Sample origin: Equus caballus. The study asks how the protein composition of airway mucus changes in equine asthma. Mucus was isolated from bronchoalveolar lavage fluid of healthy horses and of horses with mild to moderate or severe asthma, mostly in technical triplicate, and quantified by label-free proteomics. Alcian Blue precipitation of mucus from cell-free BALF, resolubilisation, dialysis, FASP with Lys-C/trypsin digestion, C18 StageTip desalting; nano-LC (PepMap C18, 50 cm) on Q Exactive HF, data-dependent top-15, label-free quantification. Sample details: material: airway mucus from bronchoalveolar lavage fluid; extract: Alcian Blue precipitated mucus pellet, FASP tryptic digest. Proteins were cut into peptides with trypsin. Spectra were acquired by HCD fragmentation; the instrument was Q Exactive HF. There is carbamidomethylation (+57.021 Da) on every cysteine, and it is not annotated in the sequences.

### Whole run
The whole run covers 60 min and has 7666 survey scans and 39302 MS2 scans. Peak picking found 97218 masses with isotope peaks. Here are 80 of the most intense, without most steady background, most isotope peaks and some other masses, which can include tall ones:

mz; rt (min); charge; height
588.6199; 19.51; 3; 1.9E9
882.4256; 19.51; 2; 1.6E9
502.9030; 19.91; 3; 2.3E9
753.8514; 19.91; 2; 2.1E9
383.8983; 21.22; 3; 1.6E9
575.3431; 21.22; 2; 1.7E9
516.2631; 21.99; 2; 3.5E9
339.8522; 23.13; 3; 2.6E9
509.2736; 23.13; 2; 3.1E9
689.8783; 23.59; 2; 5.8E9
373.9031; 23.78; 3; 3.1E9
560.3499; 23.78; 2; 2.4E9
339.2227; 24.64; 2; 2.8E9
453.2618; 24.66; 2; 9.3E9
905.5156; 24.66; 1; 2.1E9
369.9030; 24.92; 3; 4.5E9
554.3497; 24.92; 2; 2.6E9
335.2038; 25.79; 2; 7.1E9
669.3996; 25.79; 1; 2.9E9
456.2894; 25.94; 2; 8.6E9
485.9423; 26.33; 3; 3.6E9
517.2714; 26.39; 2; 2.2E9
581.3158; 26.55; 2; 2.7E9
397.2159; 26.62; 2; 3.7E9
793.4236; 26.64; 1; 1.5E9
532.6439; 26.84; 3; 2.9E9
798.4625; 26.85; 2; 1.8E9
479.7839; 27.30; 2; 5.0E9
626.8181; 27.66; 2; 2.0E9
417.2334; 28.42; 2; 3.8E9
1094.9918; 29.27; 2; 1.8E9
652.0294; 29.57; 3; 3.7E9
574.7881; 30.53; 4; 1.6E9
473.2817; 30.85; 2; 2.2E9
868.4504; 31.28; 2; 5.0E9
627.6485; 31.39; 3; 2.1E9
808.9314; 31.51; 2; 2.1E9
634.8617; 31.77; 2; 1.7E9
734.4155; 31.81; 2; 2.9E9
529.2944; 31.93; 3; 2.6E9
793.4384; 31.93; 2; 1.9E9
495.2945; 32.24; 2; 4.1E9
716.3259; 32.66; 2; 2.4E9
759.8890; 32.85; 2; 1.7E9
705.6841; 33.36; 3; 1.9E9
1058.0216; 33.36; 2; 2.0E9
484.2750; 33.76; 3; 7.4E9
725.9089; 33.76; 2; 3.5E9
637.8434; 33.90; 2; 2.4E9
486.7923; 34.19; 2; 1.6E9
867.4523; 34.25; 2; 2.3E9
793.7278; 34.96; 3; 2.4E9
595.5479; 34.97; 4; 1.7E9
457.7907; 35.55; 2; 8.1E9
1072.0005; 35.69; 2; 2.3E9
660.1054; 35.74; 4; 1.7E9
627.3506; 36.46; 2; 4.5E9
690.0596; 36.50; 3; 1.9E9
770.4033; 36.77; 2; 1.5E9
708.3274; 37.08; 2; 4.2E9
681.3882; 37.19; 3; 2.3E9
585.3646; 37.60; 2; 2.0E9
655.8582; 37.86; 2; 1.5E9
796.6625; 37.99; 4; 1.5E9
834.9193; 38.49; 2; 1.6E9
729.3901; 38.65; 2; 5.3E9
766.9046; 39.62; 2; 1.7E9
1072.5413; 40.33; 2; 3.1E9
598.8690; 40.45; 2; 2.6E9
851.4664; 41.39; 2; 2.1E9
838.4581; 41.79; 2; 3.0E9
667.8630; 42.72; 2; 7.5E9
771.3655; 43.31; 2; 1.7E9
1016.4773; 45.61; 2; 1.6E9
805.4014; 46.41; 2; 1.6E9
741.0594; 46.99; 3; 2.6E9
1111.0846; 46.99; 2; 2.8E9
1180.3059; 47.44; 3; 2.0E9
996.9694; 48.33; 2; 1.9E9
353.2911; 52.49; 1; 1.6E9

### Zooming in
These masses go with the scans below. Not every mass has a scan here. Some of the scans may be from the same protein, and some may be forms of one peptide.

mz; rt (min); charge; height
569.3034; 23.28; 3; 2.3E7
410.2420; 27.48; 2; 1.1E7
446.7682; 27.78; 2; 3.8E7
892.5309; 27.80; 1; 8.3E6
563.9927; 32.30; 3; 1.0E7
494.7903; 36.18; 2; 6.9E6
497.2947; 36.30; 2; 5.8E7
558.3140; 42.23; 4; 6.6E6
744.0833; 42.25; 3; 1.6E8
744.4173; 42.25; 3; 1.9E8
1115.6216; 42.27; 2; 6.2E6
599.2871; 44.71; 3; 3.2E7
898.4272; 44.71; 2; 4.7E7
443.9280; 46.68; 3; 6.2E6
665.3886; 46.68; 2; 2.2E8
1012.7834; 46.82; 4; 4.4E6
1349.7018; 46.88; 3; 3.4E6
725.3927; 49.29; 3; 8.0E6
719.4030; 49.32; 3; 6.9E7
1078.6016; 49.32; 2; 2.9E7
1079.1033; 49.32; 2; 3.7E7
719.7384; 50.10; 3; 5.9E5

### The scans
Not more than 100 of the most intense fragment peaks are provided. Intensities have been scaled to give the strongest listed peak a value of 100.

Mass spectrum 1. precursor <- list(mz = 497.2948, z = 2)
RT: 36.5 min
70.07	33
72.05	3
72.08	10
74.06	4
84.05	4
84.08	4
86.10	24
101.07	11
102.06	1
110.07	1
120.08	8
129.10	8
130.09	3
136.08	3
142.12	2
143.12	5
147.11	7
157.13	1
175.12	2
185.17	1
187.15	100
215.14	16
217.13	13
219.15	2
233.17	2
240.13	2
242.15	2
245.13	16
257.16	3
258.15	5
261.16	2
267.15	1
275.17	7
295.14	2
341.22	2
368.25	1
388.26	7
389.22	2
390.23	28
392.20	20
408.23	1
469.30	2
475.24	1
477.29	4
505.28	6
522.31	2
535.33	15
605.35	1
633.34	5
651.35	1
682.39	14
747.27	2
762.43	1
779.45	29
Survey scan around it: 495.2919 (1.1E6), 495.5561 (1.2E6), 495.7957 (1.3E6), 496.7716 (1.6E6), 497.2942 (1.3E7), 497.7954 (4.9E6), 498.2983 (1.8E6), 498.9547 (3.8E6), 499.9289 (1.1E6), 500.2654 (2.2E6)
Proposed peptide: TLPFFLQK (confidence 0.99)
From: Lipid-binding serum glycoprotein N-terminal domain-containing protein (LOC100069028, F7D7M7)
Peaks accounted for:
70.07 Imm-P
74.06 a1
84.05 Imm-Q-NH3
84.08 Imm-K-NH3
86.10 Imm-L/I
101.07 Imm-Q
120.08 Imm-F
129.10 y1-H2O
130.09 y1-NH3
147.11 y1
187.15 a2
215.14 b2
217.13 internal-PF-CO
233.17 internal-FL-CO
242.15 internal-LQ
245.13 internal-PF
257.16 y2-H2O
258.15 y2-NH3
261.16 internal-FL
267.15 internal-FF-CO
275.17 y2
295.14 internal-FF
388.26 y3
390.23 y6++
392.20 internal-PFF
408.23 internal-FFL
505.28 internal-LPFF
535.33 y4
633.34 internal-PFFLQ
682.39 y5
762.43 y6-NH3
779.45 y6

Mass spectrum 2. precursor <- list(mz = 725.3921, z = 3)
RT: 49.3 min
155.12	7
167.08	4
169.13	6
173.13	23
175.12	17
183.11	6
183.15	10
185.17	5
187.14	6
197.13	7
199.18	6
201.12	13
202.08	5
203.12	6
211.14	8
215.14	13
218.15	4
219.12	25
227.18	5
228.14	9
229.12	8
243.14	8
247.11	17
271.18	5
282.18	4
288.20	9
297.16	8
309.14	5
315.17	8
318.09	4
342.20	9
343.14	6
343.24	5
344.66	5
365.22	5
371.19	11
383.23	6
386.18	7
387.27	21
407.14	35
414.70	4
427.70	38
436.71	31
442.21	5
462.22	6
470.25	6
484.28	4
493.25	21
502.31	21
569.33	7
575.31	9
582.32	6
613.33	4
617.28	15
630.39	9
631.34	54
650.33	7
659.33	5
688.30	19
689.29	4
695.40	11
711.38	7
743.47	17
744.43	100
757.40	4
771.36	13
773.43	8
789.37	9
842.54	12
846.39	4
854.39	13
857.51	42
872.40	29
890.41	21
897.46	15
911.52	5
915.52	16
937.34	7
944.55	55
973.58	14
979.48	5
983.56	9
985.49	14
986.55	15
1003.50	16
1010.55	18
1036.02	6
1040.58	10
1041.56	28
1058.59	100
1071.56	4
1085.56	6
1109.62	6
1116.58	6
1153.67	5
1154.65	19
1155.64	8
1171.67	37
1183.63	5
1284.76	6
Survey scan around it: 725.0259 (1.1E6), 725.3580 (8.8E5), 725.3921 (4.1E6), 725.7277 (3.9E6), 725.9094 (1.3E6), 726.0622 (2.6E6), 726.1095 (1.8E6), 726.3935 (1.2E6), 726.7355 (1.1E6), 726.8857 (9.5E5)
Proposed peptide: M[+15.9949]VCPLATTLLNSLLEDVLR (confidence 0.99)
From: Lipid-binding serum glycoprotein N-terminal domain-containing protein (LOC100069028, F7D7M7)
Peaks accounted for:
173.13 internal-SL-CO
175.12 y1
183.11 b2-CH4SO
183.15 internal-PL-CO
187.14 internal-TL-CO
197.13 internal-TL-H2O
199.18 internal-LL-CO
201.12 internal-SL
202.08 internal-NS
211.14 internal-PL
215.14 internal-TL
219.12 a2
227.18 internal-LL
228.14 internal-LN
247.11 b2
271.18 y2-NH3
282.18 internal-PLA
288.20 y2
297.16 internal-LNS-H2O
315.17 internal-LNS
343.14 b3-CH4SO
383.23 internal-PLAT
387.27 y3
407.14 b3
442.21 internal-CPLA
470.25 internal-VCPL
613.33 y5-H2O
617.28 b5
631.34 y5
744.43 y6
771.36 b7-H2O
789.37 b7
857.51 y7
872.40 b8-H2O
890.41 b8
944.55 y8
985.49 b9-H2O
1003.50 b9
1040.58 y9-H2O
1041.56 y9-NH3
1058.59 y9
1116.58 b10
1153.67 y10-H2O
1154.65 y10-NH3
1171.67 y10
1284.76 y11
Probably mixed in: ELSDDFDDYVMVIEQIIK [z=3] - b2 243.14, y5 630.39, y6 743.47, y7 842.54, y8 973.58

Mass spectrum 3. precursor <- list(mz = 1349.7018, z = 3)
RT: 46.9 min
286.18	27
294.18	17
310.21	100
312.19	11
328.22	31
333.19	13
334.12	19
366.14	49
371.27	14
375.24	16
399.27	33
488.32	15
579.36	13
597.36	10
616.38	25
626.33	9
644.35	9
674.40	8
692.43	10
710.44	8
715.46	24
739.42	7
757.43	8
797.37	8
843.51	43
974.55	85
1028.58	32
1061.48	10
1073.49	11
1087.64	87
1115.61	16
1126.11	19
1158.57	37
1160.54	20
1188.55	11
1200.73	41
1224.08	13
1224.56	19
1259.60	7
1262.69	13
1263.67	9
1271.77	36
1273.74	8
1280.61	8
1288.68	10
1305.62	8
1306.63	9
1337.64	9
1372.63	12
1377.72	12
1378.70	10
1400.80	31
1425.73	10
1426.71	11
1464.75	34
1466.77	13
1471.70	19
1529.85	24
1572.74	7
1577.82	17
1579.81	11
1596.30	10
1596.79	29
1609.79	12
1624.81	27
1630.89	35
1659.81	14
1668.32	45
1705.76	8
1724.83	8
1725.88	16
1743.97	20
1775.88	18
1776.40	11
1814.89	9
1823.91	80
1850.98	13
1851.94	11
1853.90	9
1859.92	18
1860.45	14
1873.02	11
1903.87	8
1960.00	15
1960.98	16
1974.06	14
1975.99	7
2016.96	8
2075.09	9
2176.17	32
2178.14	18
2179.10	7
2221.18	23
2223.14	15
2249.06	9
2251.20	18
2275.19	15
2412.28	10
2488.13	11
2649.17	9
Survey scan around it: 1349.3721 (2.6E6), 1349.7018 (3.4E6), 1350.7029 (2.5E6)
Proposed peptide: ITLAPTISGPEDFQYHVTTTELTEEAILMQVQLVTR with an M+2 precursor (confidence 0.99)
From: Lipid-binding serum glycoprotein N-terminal domain-containing protein (LOC100069028, F7D7M7)
Peaks accounted for:
286.18 internal-TLA
294.18 internal-PTI-H2O
310.21 b3-H2O
312.19 internal-PTI
328.22 b3
375.24 y3
399.27 b4
488.32 y4
579.36 b6-H2O
597.36 b6
616.38 y5
692.43 b7-H2O
710.44 b7
715.46 y6
843.51 y7
974.55 y8
1087.64 y9
1200.73 y10
1271.77 y11
1400.80 y12
1425.73 y24++
1529.85 y13
1596.30 y27++
1596.79 y27++ iso1
1624.81 y28++
1630.89 y14
1659.81 y29-NH3++
1668.32 y29++
1743.97 y15
1814.89 y32-H2O++
1823.91 y32++
1851.94 b17-H2O
1873.02 y16
1974.06 y17
2075.09 y18
2176.17 y19
2275.19 y20
2412.28 y21

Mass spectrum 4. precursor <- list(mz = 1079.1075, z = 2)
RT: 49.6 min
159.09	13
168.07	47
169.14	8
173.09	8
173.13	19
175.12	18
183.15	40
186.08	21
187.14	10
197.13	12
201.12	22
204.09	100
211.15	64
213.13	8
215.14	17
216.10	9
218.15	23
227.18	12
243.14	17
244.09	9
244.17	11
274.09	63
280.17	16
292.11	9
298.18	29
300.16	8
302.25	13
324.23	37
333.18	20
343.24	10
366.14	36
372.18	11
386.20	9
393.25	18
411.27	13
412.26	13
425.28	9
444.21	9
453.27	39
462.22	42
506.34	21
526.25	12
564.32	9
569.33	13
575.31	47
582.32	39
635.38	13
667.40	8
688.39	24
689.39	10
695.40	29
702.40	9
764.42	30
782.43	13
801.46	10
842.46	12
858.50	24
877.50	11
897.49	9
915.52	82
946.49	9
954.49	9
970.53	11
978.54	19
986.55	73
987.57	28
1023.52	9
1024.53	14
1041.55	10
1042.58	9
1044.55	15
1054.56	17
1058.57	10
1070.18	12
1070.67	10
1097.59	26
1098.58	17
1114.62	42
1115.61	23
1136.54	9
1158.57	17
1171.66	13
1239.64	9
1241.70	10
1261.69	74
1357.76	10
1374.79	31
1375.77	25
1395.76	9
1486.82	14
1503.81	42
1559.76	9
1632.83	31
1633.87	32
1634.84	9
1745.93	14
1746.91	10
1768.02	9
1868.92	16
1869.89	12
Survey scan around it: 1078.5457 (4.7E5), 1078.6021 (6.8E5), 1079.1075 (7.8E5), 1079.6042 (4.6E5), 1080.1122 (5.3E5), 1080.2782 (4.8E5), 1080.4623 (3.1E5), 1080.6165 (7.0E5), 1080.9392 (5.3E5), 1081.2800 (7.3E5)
Proposed peptide: SLPLLEELFQAGGLIIEDAK with an M+1 precursor (confidence 0.99)
From: Lipid-binding serum glycoprotein N-terminal domain-containing protein (LOC100069028, F7D7M7)
Peaks accounted for:
173.13 a2
183.15 internal-LP-CO
201.12 b2
211.15 internal-LP
215.14 internal-LE-CO
218.15 y2
227.18 internal-LL
243.14 internal-LE
280.17 b3-H2O
298.18 b3
324.23 internal-LPL
333.18 y3
372.18 internal-LEE
393.25 b4-H2O
411.27 b4
444.21 y4-H2O
453.27 internal-PLLE
462.22 y4
506.34 b5-H2O
575.31 y5
582.32 internal-PLLEE
635.38 b6-H2O
688.39 y6
695.40 internal-PLLEEL
764.42 b7-H2O
782.43 b7
801.46 y7
858.50 y8
877.50 b8-H2O
897.49 y9-H2O
915.52 y9
978.54 y18++
986.55 y10
1042.58 b9
1097.59 y11-NH3
1114.62 y11
1241.70 b11
1261.69 y12
1357.76 y13-NH3
1374.79 y13
1503.81 y14
1632.83 y15
1745.93 y16

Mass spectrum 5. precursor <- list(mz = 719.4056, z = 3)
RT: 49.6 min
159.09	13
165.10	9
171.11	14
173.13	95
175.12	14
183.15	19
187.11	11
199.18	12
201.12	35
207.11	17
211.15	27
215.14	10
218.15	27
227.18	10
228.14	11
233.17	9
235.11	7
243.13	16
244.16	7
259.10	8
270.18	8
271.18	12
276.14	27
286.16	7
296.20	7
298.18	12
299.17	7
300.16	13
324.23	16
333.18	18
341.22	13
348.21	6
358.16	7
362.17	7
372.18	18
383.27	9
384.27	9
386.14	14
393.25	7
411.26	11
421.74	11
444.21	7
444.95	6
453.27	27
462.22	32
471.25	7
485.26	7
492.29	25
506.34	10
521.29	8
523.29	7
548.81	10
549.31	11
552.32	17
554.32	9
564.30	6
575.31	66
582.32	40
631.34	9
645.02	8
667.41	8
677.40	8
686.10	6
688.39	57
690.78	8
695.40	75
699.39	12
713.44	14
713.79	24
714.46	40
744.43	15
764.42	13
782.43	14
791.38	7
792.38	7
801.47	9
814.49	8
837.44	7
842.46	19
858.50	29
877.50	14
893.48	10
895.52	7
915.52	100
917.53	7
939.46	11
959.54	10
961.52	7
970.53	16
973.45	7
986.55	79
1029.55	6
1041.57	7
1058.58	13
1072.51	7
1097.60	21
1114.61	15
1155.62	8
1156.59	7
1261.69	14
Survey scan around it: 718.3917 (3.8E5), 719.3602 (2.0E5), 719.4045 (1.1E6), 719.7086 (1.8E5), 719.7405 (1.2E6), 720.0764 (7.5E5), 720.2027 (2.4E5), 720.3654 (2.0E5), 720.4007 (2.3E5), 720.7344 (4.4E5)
Proposed peptide: SLPLLEELFQAGGLIIEDAK (confidence 0.99)
From: Lipid-binding serum glycoprotein N-terminal domain-containing protein (LOC100069028, F7D7M7)
Peaks accounted for:
171.11 internal-GL
173.13 a2
183.15 internal-LP-CO
199.18 internal-LL-CO
201.12 b2
211.15 internal-LP
215.14 internal-LE-CO
218.15 y2
227.18 internal-LL
228.14 internal-GGL
243.13 internal-LE
270.18 a3
276.14 internal-FQ
298.18 b3
299.17 internal-AGGL
324.23 internal-LPL
333.18 y3
341.22 internal-GGLI
358.16 internal-IED
372.18 internal-LEE
383.27 a4
393.25 b4-H2O
411.26 b4
444.21 y4-H2O
453.27 internal-PLLE
462.22 y4
506.34 b5-H2O
548.81 y11-H2O++
549.31 y11-NH3++
575.31 y5
582.32 internal-PLLEE
631.34 y12++
688.39 y6
695.40 internal-PLLEEL
764.42 b7-H2O
782.43 b7
801.47 y7
858.50 y8
877.50 b8-H2O
895.52 b8
915.52 y9
986.55 y10
1097.60 y11-NH3
1114.61 y11
1261.69 y12

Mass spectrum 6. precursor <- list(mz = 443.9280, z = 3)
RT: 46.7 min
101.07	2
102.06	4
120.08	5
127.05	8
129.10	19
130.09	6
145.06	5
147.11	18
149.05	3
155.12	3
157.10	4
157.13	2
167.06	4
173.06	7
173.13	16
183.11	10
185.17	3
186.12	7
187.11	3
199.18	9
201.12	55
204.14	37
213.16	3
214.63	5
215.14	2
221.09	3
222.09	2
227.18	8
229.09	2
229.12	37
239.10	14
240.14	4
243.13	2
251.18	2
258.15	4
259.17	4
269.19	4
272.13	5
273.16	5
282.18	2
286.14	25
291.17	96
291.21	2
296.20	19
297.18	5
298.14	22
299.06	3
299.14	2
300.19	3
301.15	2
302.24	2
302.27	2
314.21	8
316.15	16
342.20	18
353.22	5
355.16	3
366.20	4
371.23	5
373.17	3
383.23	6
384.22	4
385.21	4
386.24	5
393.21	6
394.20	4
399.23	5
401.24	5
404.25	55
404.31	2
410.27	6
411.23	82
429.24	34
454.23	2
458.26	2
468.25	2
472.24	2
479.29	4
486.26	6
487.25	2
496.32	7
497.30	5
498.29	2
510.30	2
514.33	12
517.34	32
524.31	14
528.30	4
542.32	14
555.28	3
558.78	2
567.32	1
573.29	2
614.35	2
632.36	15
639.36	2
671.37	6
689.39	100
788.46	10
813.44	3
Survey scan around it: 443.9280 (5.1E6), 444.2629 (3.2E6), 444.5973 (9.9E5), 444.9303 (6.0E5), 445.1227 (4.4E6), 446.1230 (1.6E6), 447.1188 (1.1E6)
Proposed peptide: LDLSLVGDLLSGK (confidence 0.99)
From: Lipid-binding serum glycoprotein N-terminal domain-containing protein (LOC100069028, F7D7M7)
Peaks accounted for:
127.05 internal-SG-H2O
129.10 y1-H2O
130.09 y1-NH3
145.06 internal-SG
147.11 y1
157.10 internal-VG
173.06 internal-GD
185.17 internal-LV-CO
186.12 y2-H2O
187.11 y2-NH3
199.18 internal-LL-CO
201.12 a2
204.14 y2
213.16 internal-LV
227.18 internal-LL
229.12 b2
240.14 internal-LSG-H2O
258.15 internal-LSG
259.17 y5++
272.13 internal-VGD
273.16 y3-H2O
282.18 internal-SLV-H2O
286.14 internal-GDL
291.17 y3
298.14 internal-DLS-H2O
300.19 internal-SLV
314.21 a3
316.15 internal-DLS
342.20 b3
371.23 internal-LLSG
385.21 internal-LVGD
386.24 y4-H2O
399.23 internal-GDLL
401.24 a4
404.25 y4
411.23 b4-H2O
429.24 b4
514.33 a5
517.34 y5
524.31 b5-H2O
542.32 b5
614.35 y6-H2O
632.36 y6
671.37 y7-H2O
689.39 y7
788.46 y8
813.44 b8

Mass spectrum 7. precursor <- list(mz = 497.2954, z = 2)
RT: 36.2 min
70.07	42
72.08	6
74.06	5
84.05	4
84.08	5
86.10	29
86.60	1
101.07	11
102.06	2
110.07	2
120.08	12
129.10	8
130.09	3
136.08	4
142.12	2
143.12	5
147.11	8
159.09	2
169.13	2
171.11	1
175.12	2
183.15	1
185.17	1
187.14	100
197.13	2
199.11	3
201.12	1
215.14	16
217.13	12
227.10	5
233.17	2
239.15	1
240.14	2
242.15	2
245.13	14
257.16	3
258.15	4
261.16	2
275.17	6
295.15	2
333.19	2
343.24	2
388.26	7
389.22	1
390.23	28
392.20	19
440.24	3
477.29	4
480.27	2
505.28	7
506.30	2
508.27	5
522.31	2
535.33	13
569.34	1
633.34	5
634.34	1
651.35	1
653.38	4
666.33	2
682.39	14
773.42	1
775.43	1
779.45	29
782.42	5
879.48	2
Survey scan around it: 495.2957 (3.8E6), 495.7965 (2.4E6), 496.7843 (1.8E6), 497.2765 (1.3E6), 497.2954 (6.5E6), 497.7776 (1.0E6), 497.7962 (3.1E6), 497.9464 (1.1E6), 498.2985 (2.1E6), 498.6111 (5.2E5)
Same precursor as scan 1 and at about the same time. The peaks in common include that scan's b2, y1, y2, y3, y4, y5, y6 and y6++.
Proposed peptide: TLPFFLQK (confidence 0.99)
From: Lipid-binding serum glycoprotein N-terminal domain-containing protein (LOC100069028, F7D7M7)
Peaks accounted for:
70.07 Imm-P
74.06 a1
84.05 Imm-Q-NH3
84.08 Imm-K-NH3
86.10 Imm-L/I
101.07 Imm-Q
120.08 Imm-F
129.10 y1-H2O
130.09 y1-NH3
147.11 y1
187.14 a2
197.13 b2-H2O
215.14 b2
217.13 internal-PF-CO
233.17 internal-FL-CO
242.15 internal-LQ
245.13 internal-PF
257.16 y2-H2O
258.15 y2-NH3
261.16 internal-FL
275.17 y2
295.15 internal-FF
388.26 y3
389.22 internal-FLQ
390.23 y6++
392.20 internal-PFF
505.28 internal-LPFF
535.33 y4
633.34 internal-PFFLQ
682.39 y5
779.45 y6

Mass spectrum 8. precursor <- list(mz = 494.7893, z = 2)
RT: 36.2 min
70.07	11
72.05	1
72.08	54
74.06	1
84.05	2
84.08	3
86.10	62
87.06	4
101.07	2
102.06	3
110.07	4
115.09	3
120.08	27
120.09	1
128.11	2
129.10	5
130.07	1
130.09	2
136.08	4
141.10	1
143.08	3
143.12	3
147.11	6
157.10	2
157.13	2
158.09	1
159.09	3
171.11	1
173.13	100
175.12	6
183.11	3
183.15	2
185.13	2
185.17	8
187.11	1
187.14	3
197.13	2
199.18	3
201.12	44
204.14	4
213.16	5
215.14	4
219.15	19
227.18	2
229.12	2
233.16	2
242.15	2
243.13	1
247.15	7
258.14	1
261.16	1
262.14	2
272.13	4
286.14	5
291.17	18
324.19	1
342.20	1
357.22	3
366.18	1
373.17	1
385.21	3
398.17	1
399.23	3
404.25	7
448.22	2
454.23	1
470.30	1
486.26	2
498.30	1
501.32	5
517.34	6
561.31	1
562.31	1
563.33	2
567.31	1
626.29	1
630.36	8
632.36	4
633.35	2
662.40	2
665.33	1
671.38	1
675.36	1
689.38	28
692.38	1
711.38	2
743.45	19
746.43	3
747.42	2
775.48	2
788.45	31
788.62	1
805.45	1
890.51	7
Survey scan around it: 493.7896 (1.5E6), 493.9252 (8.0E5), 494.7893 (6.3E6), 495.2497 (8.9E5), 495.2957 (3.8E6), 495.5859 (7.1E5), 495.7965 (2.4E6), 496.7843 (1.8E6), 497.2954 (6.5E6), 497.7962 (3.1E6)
Compared with scan 6, this peptide measures about 341.20 Da lighter. Shared peaks include that scan's y1, y2, y3, y4, y5, y6, y7 and y8. Shifted by that mass: scan 6's b5 to 201.12 (b2 here).
Proposed peptide: SLVGDLLSGK (confidence 0.99)
From: Lipid-binding serum glycoprotein N-terminal domain-containing protein (LOC100069028, F7D7M7)
Peaks accounted for:
72.08 Imm-V
84.08 Imm-K-NH3
86.10 Imm-L/I
129.10 y1-H2O
130.09 y1-NH3
147.11 y1
157.10 internal-VG
173.13 a2
183.11 b2-H2O
185.17 internal-LV-CO
187.11 y2-NH3
199.18 internal-LL-CO
201.12 b2
204.14 y2
213.16 internal-LV
227.18 internal-LL
229.12 internal-DL
258.14 internal-LSG
272.13 internal-VGD
286.14 internal-GDL
291.17 y3
342.20 internal-DLL
357.22 b4
385.21 internal-LVGD
399.23 internal-GDLL
404.25 y4
454.23 b5-H2O
517.34 y5
567.31 b6-H2O
632.36 y6
671.38 y7-H2O
689.38 y7
788.45 y8

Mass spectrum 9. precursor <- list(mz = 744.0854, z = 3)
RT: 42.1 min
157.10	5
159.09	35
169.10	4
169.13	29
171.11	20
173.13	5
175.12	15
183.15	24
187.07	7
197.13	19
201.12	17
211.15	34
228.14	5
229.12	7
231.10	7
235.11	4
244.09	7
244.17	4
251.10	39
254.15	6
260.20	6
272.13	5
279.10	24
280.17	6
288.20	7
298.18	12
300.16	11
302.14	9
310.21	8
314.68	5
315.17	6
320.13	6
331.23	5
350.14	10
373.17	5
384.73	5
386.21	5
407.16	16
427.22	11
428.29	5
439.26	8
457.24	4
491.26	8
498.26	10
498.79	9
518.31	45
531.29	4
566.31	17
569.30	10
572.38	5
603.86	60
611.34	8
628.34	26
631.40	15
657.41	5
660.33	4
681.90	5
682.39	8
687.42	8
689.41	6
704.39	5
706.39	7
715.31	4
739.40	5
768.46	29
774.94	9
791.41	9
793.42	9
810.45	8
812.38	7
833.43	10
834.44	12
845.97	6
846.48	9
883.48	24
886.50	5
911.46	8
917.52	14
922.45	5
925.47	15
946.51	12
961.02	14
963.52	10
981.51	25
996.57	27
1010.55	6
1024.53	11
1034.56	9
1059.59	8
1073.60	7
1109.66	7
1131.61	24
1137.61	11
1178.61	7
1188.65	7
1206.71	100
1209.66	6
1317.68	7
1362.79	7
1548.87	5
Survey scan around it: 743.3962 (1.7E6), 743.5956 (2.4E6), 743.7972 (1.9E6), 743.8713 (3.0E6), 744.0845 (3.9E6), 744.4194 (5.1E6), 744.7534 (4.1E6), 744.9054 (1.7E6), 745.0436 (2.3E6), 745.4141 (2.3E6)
Proposed peptide: IPVTEAAGEGVPILDHLPFVR (confidence 0.99)
From: Lipid-binding serum glycoprotein N-terminal domain-containing protein (LOC100069028, F7D7M7)
Peaks accounted for:
157.10 internal-GV
169.13 internal-PV-CO
173.13 internal-VT-CO
175.12 y1
183.15 a2
187.07 internal-GE
197.13 internal-PV
201.12 internal-VT
211.15 b2
229.12 internal-LD
231.10 internal-TE
254.15 internal-GVP
272.13 internal-EAA
280.17 internal-PVT-H2O
298.18 internal-PVT
302.14 internal-TEA
310.21 b3
373.17 internal-TEAA
384.73 y6++
427.22 internal-PVTE
439.26 internal-PILD
498.26 internal-PVTEA
498.79 y8++
518.31 y4
569.30 internal-PVTEAA
603.86 y10++
611.34 b6
631.40 y5
681.90 y12++
689.41 internal-PILDHL
706.39 y20+++
739.40 b8
768.46 y6
774.94 y14++
810.45 y15++
845.97 y16++
846.48 y16++ iso1
883.48 y7
925.47 b10
961.02 y18++
996.57 y8
1010.55 y19++
1024.53 b11
1109.66 y9
1206.71 y10
1362.79 y12
1548.87 y14

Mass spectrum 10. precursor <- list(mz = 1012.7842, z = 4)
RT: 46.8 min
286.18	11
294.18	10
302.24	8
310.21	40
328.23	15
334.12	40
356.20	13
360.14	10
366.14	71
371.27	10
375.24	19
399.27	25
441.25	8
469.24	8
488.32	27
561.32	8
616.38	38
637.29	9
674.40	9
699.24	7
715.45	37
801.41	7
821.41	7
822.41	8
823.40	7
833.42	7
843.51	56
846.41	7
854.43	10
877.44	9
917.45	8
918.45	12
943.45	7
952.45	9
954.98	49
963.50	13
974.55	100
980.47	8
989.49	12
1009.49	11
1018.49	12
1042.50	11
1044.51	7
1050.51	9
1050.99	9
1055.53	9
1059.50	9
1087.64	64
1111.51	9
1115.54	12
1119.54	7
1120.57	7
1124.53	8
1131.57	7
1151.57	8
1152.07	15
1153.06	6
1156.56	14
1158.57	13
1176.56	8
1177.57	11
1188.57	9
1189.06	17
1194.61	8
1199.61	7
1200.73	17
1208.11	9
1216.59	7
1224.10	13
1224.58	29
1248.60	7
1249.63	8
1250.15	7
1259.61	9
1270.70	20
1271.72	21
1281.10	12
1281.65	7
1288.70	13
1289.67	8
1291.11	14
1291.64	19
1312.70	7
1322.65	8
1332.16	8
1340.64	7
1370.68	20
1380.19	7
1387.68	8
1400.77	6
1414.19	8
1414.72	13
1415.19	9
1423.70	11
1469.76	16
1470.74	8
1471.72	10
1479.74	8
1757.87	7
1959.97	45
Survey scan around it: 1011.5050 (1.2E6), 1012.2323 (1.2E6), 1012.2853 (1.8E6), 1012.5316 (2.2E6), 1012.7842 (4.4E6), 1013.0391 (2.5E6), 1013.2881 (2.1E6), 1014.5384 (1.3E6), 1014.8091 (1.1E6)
Proposed peptide: ITLAPTISGPEDFQYHVTTTELTEEAILMQVQLVTR with an M+3 precursor (confidence 0.90)
From: Lipid-binding serum glycoprotein N-terminal domain-containing protein (LOC100069028, F7D7M7)
Peaks accounted for:
286.18 internal-TLA
310.21 b3-H2O
328.23 b3
356.20 internal-QVQ
360.14 internal-TEE
371.27 a4
375.24 y3
399.27 b4
488.32 y4
616.38 y5
715.45 y6
843.51 y7
877.44 b16-NH3++
974.55 y8
1087.64 y9
1151.57 b21++
1152.07 b21++ iso1
1199.61 b22-NH3++
1200.73 y10
1208.11 b22++
1249.63 b23-H2O++
1250.15 b23-NH3++
1387.68 b25++
1414.19 b26-H2O++
1470.74 b14
1479.74 b27++

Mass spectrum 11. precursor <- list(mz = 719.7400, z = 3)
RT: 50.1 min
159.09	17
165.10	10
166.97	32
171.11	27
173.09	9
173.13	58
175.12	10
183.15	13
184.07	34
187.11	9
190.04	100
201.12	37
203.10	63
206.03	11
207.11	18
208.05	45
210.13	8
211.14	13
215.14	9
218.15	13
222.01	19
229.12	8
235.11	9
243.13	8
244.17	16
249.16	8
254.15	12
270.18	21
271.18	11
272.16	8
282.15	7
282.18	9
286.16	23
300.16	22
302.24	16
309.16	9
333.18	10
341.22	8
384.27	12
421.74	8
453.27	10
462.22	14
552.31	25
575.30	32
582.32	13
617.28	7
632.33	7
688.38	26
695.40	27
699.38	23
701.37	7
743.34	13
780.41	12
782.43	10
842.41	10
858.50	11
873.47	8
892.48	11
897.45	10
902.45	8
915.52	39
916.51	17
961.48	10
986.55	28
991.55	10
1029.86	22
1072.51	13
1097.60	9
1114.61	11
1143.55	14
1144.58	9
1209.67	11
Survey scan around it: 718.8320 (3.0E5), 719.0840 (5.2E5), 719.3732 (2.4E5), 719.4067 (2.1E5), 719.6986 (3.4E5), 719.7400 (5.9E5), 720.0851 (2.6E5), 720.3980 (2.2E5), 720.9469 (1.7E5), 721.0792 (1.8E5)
Proposed peptide: SLPLLEELFQAGGLIIEDAK with an M+1 precursor (confidence 0.99)
From: Lipid-binding serum glycoprotein N-terminal domain-containing protein (LOC100069028, F7D7M7)
Peaks accounted for:
173.13 a2
201.12 b2
218.15 y2
270.18 a3
333.18 y3
341.22 internal-GGLI
462.22 y4
575.30 y5
582.32 internal-PLLEE
688.38 y6
695.40 internal-PLLEEL
782.43 b7
858.50 y8
873.47 y16++
915.52 y9
986.55 y10
1097.60 y11-NH3
1114.61 y11

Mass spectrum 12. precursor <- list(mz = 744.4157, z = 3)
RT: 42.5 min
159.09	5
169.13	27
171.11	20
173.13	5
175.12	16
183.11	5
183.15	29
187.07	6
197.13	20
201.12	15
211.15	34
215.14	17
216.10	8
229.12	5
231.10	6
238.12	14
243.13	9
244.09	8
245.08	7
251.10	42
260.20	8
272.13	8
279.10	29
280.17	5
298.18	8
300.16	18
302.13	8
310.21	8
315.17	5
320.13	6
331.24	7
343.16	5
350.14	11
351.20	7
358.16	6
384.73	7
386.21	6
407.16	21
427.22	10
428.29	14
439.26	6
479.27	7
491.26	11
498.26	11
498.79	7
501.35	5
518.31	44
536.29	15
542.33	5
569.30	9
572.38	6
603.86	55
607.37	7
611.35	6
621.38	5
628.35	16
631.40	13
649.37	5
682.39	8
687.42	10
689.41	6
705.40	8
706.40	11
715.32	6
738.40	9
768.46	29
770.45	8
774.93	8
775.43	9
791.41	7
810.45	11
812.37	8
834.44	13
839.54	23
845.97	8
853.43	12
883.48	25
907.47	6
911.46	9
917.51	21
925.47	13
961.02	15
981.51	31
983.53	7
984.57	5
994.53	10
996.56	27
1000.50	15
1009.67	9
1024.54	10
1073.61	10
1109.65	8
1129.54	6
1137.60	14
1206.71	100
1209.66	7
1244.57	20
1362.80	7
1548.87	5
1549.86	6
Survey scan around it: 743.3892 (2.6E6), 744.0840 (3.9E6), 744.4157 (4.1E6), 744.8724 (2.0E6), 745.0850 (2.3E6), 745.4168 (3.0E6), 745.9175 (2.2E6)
Proposed peptide: IPVTEAAGEGVPILDHLPFVR with an M+1 precursor (confidence 0.99)
From: Lipid-binding serum glycoprotein N-terminal domain-containing protein (LOC100069028, F7D7M7)
Peaks accounted for:
175.12 y1
183.15 a2
211.15 b2
244.09 internal-GEG
272.13 internal-EAA
280.17 internal-PVT-H2O
298.18 internal-PVT
302.13 internal-TEA
310.21 b3
343.16 internal-GEGV
384.73 y6++
427.22 internal-PVTE
439.26 internal-PILD
479.27 internal-ILDH
498.26 internal-PVTEA
498.79 y8++
518.31 y4
569.30 internal-PVTEAA
603.86 y10++
611.35 b6
631.40 y5
682.39 b7
689.41 internal-PILDHL
738.40 p-NH3+++
768.46 y6
774.93 y14++
775.43 y14++ iso1
810.45 y15++
845.97 y16++
883.48 y7
925.47 b10
961.02 y18++
996.56 y8
1024.54 b11
1109.65 y9
1206.71 y10
1362.80 y12
1548.87 y14
1549.86 y14 iso1

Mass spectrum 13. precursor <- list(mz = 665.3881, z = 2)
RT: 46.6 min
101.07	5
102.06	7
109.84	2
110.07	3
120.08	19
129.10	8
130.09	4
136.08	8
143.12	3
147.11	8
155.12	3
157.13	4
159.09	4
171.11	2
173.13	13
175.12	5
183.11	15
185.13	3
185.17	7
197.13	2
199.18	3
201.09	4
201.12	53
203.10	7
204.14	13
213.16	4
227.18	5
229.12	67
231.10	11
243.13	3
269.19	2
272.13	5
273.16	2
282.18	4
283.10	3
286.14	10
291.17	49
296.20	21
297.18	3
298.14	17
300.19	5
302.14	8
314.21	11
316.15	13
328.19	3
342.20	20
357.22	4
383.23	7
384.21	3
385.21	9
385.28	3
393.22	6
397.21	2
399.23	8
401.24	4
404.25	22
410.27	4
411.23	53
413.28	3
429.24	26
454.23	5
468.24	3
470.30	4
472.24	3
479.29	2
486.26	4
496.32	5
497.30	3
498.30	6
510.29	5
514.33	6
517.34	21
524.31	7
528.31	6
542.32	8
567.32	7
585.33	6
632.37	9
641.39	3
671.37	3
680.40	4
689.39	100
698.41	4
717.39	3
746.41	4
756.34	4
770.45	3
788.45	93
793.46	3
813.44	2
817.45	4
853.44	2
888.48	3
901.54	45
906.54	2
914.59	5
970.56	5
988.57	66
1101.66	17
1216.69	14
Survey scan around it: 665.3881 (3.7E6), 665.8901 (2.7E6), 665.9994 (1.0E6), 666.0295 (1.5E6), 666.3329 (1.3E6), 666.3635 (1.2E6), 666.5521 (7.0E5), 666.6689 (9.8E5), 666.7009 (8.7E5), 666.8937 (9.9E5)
The same neutral mass as scan 6, at another charge and at about the same time. Shared peaks include scan 6's y1, y2, y3, y4, y5, y6, y7 and y8.
Proposed peptide: LDLSLVGDLLSGK (confidence 0.99)
From: Lipid-binding serum glycoprotein N-terminal domain-containing protein (LOC100069028, F7D7M7)
Peaks accounted for:
129.10 y1-H2O
130.09 y1-NH3
147.11 y1
185.17 internal-LV-CO
199.18 internal-LL-CO
201.12 a2
204.14 y2
213.16 internal-LV
227.18 internal-LL
229.12 b2
272.13 internal-VGD
273.16 y3-H2O
282.18 internal-SLV-H2O
286.14 internal-GDL
291.17 y3
298.14 internal-DLS-H2O
300.19 internal-SLV
314.21 a3
316.15 internal-DLS
342.20 b3
357.22 internal-SLVG
385.21 internal-LVGD
399.23 internal-GDLL
401.24 a4
404.25 y4
411.23 b4-H2O
413.28 internal-LSLV
429.24 b4
514.33 a5
517.34 y5
524.31 b5-H2O
542.32 b5
632.37 y6
641.39 b6
671.37 y7-H2O
680.40 b7-H2O
689.39 y7
698.41 b7
770.45 y8-H2O
788.45 y8
813.44 b8
901.54 y9
970.56 y10-H2O
988.57 y10
1101.66 y11
1216.69 y12

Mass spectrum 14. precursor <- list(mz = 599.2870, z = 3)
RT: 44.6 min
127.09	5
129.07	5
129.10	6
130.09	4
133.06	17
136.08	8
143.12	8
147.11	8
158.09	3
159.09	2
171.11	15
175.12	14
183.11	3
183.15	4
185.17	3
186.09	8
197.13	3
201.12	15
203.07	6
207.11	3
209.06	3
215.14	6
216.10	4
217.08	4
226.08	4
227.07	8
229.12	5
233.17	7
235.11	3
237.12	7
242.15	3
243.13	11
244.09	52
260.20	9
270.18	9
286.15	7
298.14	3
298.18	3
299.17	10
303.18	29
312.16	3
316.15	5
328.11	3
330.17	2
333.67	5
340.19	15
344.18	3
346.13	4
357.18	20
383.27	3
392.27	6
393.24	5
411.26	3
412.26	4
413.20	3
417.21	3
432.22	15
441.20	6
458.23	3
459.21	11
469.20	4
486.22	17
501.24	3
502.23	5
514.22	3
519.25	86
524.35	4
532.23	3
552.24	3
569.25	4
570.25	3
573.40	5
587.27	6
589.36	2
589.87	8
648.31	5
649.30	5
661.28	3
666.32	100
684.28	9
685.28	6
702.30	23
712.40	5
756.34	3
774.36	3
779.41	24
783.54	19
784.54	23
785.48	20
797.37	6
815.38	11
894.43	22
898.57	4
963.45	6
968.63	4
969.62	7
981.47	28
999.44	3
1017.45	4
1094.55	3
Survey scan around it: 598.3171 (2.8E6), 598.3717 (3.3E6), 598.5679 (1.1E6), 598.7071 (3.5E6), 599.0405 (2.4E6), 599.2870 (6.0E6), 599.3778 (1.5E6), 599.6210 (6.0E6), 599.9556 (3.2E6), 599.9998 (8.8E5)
Proposed peptide: DQLETDISDLFSEQR (confidence 0.99)
From: Lipid-binding serum glycoprotein N-terminal domain-containing protein (LOC100069028, F7D7M7)
Peaks accounted for:
158.09 y1-NH3
175.12 y1
183.11 internal-IS-H2O
201.12 internal-IS
203.07 internal-SD
207.11 internal-FS-CO
215.14 internal-LE-CO
216.10 a2
217.08 internal-TD
226.08 b2-H2O
227.07 b2-NH3
229.12 internal-DI
235.11 internal-FS
242.15 internal-QL
243.13 internal-LE
244.09 b2
286.15 y2-NH3
298.14 internal-DIS-H2O
303.18 y2
312.16 internal-TDI-H2O
316.15 internal-DIS
328.11 internal-ETD-H2O
330.17 internal-TDI
333.67 y5++
344.18 internal-LET
346.13 internal-ETD
357.18 b3
432.22 y3
458.23 a4
459.21 internal-LETD
469.20 b4-NH3
486.22 b4
501.24 y4-H2O
502.23 y4-NH3
519.25 y4
569.25 b5-H2O
570.25 b5-NH3
587.27 b5
648.31 y5-H2O
649.30 y5-NH3
666.32 y5
684.28 b6-H2O
685.28 b6-NH3
702.30 b6
779.41 y6
797.37 b7-H2O
815.38 b7
894.43 y7
963.45 y8-H2O
981.47 y8
999.44 b9-H2O
1017.45 b9
1094.55 y9

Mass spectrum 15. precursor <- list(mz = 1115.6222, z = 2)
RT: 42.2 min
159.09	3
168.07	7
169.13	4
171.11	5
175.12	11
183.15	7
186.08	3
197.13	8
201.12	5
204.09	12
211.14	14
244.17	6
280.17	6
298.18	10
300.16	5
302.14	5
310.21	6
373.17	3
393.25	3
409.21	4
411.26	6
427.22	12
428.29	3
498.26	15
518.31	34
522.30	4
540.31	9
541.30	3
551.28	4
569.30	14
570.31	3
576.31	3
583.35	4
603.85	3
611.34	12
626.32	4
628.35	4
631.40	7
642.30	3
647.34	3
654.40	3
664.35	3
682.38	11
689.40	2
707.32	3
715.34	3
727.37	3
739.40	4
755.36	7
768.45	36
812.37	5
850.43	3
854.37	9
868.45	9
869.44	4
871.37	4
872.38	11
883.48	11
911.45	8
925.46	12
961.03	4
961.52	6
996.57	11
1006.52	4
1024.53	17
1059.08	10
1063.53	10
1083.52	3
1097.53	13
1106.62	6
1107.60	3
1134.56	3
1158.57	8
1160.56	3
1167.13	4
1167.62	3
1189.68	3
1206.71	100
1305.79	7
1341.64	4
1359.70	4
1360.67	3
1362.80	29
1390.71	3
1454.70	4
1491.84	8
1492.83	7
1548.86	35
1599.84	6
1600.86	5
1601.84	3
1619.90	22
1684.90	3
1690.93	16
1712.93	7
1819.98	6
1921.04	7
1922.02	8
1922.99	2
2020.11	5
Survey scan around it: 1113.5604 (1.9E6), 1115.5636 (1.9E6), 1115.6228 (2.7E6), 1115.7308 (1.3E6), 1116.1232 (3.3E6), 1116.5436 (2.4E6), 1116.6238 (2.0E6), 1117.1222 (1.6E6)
The same neutral mass as scan 9, in a different charge state and at about the same time. The peaks in common include scan 9's y6, y7, y8, y10, y10++, y12, y14 and y18++.
Proposed peptide: IPVTEAAGEGVPILDHLPFVR (confidence 0.99)
From: Lipid-binding serum glycoprotein N-terminal domain-containing protein (LOC100069028, F7D7M7)
Peaks accounted for:
169.13 internal-PV-CO
175.12 y1
183.15 a2
197.13 internal-PV
201.12 internal-VT
211.14 b2
280.17 internal-PVT-H2O
298.18 internal-PVT
302.14 internal-TEA
310.21 b3
373.17 internal-TEAA
393.25 b4-H2O
411.26 b4
427.22 internal-PVTE
498.26 internal-PVTEA
518.31 y4
540.31 b5
569.30 internal-PVTEAA
603.85 y10++
611.34 b6
631.40 y5
682.38 b7
739.40 b8
768.45 y6
850.43 b9-H2O
868.45 b9
883.48 y7
925.46 b10
961.03 y18++
961.52 y18++ iso1
996.57 y8
1006.52 b11-H2O
1024.53 b11
1059.08 y20++
1106.62 p-H2O++
1189.68 y10-NH3
1206.71 y10
1305.79 y11
1362.80 y12
1491.84 y13
1548.86 y14
1599.84 b16
1619.90 y15
1690.93 y16
1712.93 b17
1819.98 y17
1921.04 y18
2020.11 y19

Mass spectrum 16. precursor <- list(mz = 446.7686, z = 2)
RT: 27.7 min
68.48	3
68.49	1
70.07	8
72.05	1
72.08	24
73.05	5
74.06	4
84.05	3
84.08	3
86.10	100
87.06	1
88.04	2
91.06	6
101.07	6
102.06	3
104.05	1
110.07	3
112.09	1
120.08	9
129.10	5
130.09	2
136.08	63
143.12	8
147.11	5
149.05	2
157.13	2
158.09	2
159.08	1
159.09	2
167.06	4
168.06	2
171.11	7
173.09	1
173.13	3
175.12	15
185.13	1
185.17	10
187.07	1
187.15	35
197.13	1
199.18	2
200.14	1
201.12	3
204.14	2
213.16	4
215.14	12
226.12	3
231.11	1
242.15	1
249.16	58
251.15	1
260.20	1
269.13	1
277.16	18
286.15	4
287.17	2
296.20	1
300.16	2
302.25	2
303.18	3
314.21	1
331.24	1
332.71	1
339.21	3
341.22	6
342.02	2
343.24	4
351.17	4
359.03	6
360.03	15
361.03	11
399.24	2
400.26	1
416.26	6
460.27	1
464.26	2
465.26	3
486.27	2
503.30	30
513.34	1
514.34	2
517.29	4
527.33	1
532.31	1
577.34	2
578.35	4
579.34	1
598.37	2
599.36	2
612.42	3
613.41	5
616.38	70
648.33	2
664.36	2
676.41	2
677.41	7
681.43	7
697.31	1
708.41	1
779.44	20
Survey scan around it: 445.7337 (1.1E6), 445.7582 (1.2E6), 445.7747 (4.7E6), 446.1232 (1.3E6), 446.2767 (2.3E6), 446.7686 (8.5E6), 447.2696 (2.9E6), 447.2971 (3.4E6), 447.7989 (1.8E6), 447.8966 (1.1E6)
Proposed peptide: LYLSLQR (confidence 0.99)
From: Lipid-binding serum glycoprotein N-terminal domain-containing protein (LOC100069028, F7D7M7)
Peaks accounted for:
84.05 Imm-Q-NH3
86.10 Imm-L/I
101.07 Imm-Q
112.09 Imm-R-NH3
136.08 Imm-Y
158.09 y1-NH3
173.13 internal-LS-CO
175.12 y1
201.12 internal-LS
242.15 internal-LQ
249.16 a2
277.16 b2
286.15 y2-NH3
303.18 y2
399.24 y3-NH3
416.26 y3
486.27 y4-NH3
503.30 y4
598.37 y5-H2O
599.36 y5-NH3
616.38 y5
779.44 y6
Probably mixed in: TLVLLM[+15.9949]GK [z=2] - y1 147.11, y2 204.14, b2 215.14, b3 314.21, y3 351.17, y4 464.26, y5 577.34, y6 676.41

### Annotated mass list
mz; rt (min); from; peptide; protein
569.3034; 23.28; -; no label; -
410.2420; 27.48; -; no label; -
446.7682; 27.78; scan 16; LYLSLQR; Lipid-binding serum glycoprotein N-terminal domain-containing protein (F7D7M7)
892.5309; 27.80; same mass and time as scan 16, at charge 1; LYLSLQR; Lipid-binding serum glycoprotein N-terminal domain-containing protein (F7D7M7)
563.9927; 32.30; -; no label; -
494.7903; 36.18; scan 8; SLVGDLLSGK; Lipid-binding serum glycoprotein N-terminal domain-containing protein (F7D7M7)
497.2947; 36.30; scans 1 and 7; TLPFFLQK; Lipid-binding serum glycoprotein N-terminal domain-containing protein (F7D7M7)
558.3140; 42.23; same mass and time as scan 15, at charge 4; IPVTEAAGEGVPILDHLPFVR; Lipid-binding serum glycoprotein N-terminal domain-containing protein (F7D7M7)
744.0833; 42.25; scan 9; IPVTEAAGEGVPILDHLPFVR; Lipid-binding serum glycoprotein N-terminal domain-containing protein (F7D7M7)
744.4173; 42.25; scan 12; IPVTEAAGEGVPILDHLPFVR with an M+1 precursor; Lipid-binding serum glycoprotein N-terminal domain-containing protein (F7D7M7)
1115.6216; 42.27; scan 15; IPVTEAAGEGVPILDHLPFVR; Lipid-binding serum glycoprotein N-terminal domain-containing protein (F7D7M7)
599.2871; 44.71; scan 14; DQLETDISDLFSEQR; Lipid-binding serum glycoprotein N-terminal domain-containing protein (F7D7M7)
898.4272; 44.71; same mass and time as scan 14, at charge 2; DQLETDISDLFSEQR; Lipid-binding serum glycoprotein N-terminal domain-containing protein (F7D7M7)
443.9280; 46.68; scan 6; LDLSLVGDLLSGK; Lipid-binding serum glycoprotein N-terminal domain-containing protein (F7D7M7)
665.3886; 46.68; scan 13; LDLSLVGDLLSGK; Lipid-binding serum glycoprotein N-terminal domain-containing protein (F7D7M7)
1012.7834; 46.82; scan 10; ITLAPTISGPEDFQYHVTTTELTEEAILMQVQLVTR with an M+3 precursor; Lipid-binding serum glycoprotein N-terminal domain-containing protein (F7D7M7)
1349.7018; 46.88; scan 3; ITLAPTISGPEDFQYHVTTTELTEEAILMQVQLVTR with an M+2 precursor; Lipid-binding serum glycoprotein N-terminal domain-containing protein (F7D7M7)
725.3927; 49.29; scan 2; M[+15.9949]VCPLATTLLNSLLEDVLR; Lipid-binding serum glycoprotein N-terminal domain-containing protein (F7D7M7)
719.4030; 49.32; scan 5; SLPLLEELFQAGGLIIEDAK; Lipid-binding serum glycoprotein N-terminal domain-containing protein (F7D7M7)
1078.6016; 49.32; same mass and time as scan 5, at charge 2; SLPLLEELFQAGGLIIEDAK; Lipid-binding serum glycoprotein N-terminal domain-containing protein (F7D7M7)
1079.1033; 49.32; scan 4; SLPLLEELFQAGGLIIEDAK with an M+1 precursor; Lipid-binding serum glycoprotein N-terminal domain-containing protein (F7D7M7)
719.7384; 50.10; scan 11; SLPLLEELFQAGGLIIEDAK with an M+1 precursor; Lipid-binding serum glycoprotein N-terminal domain-containing protein (F7D7M7)

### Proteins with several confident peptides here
- Scans 1, 2, 3, 4, 5, 6, 7, 8, 9, 10, 11, 12, 13, 14, 15 and 16: 9 peptides of Lipid-binding serum glycoprotein N-terminal domain-containing protein (LOC100069028, F7D7M7). These scans cover residues 32-46, 54-74, 84-116, 138-144 and 208-270 of its 546 residues.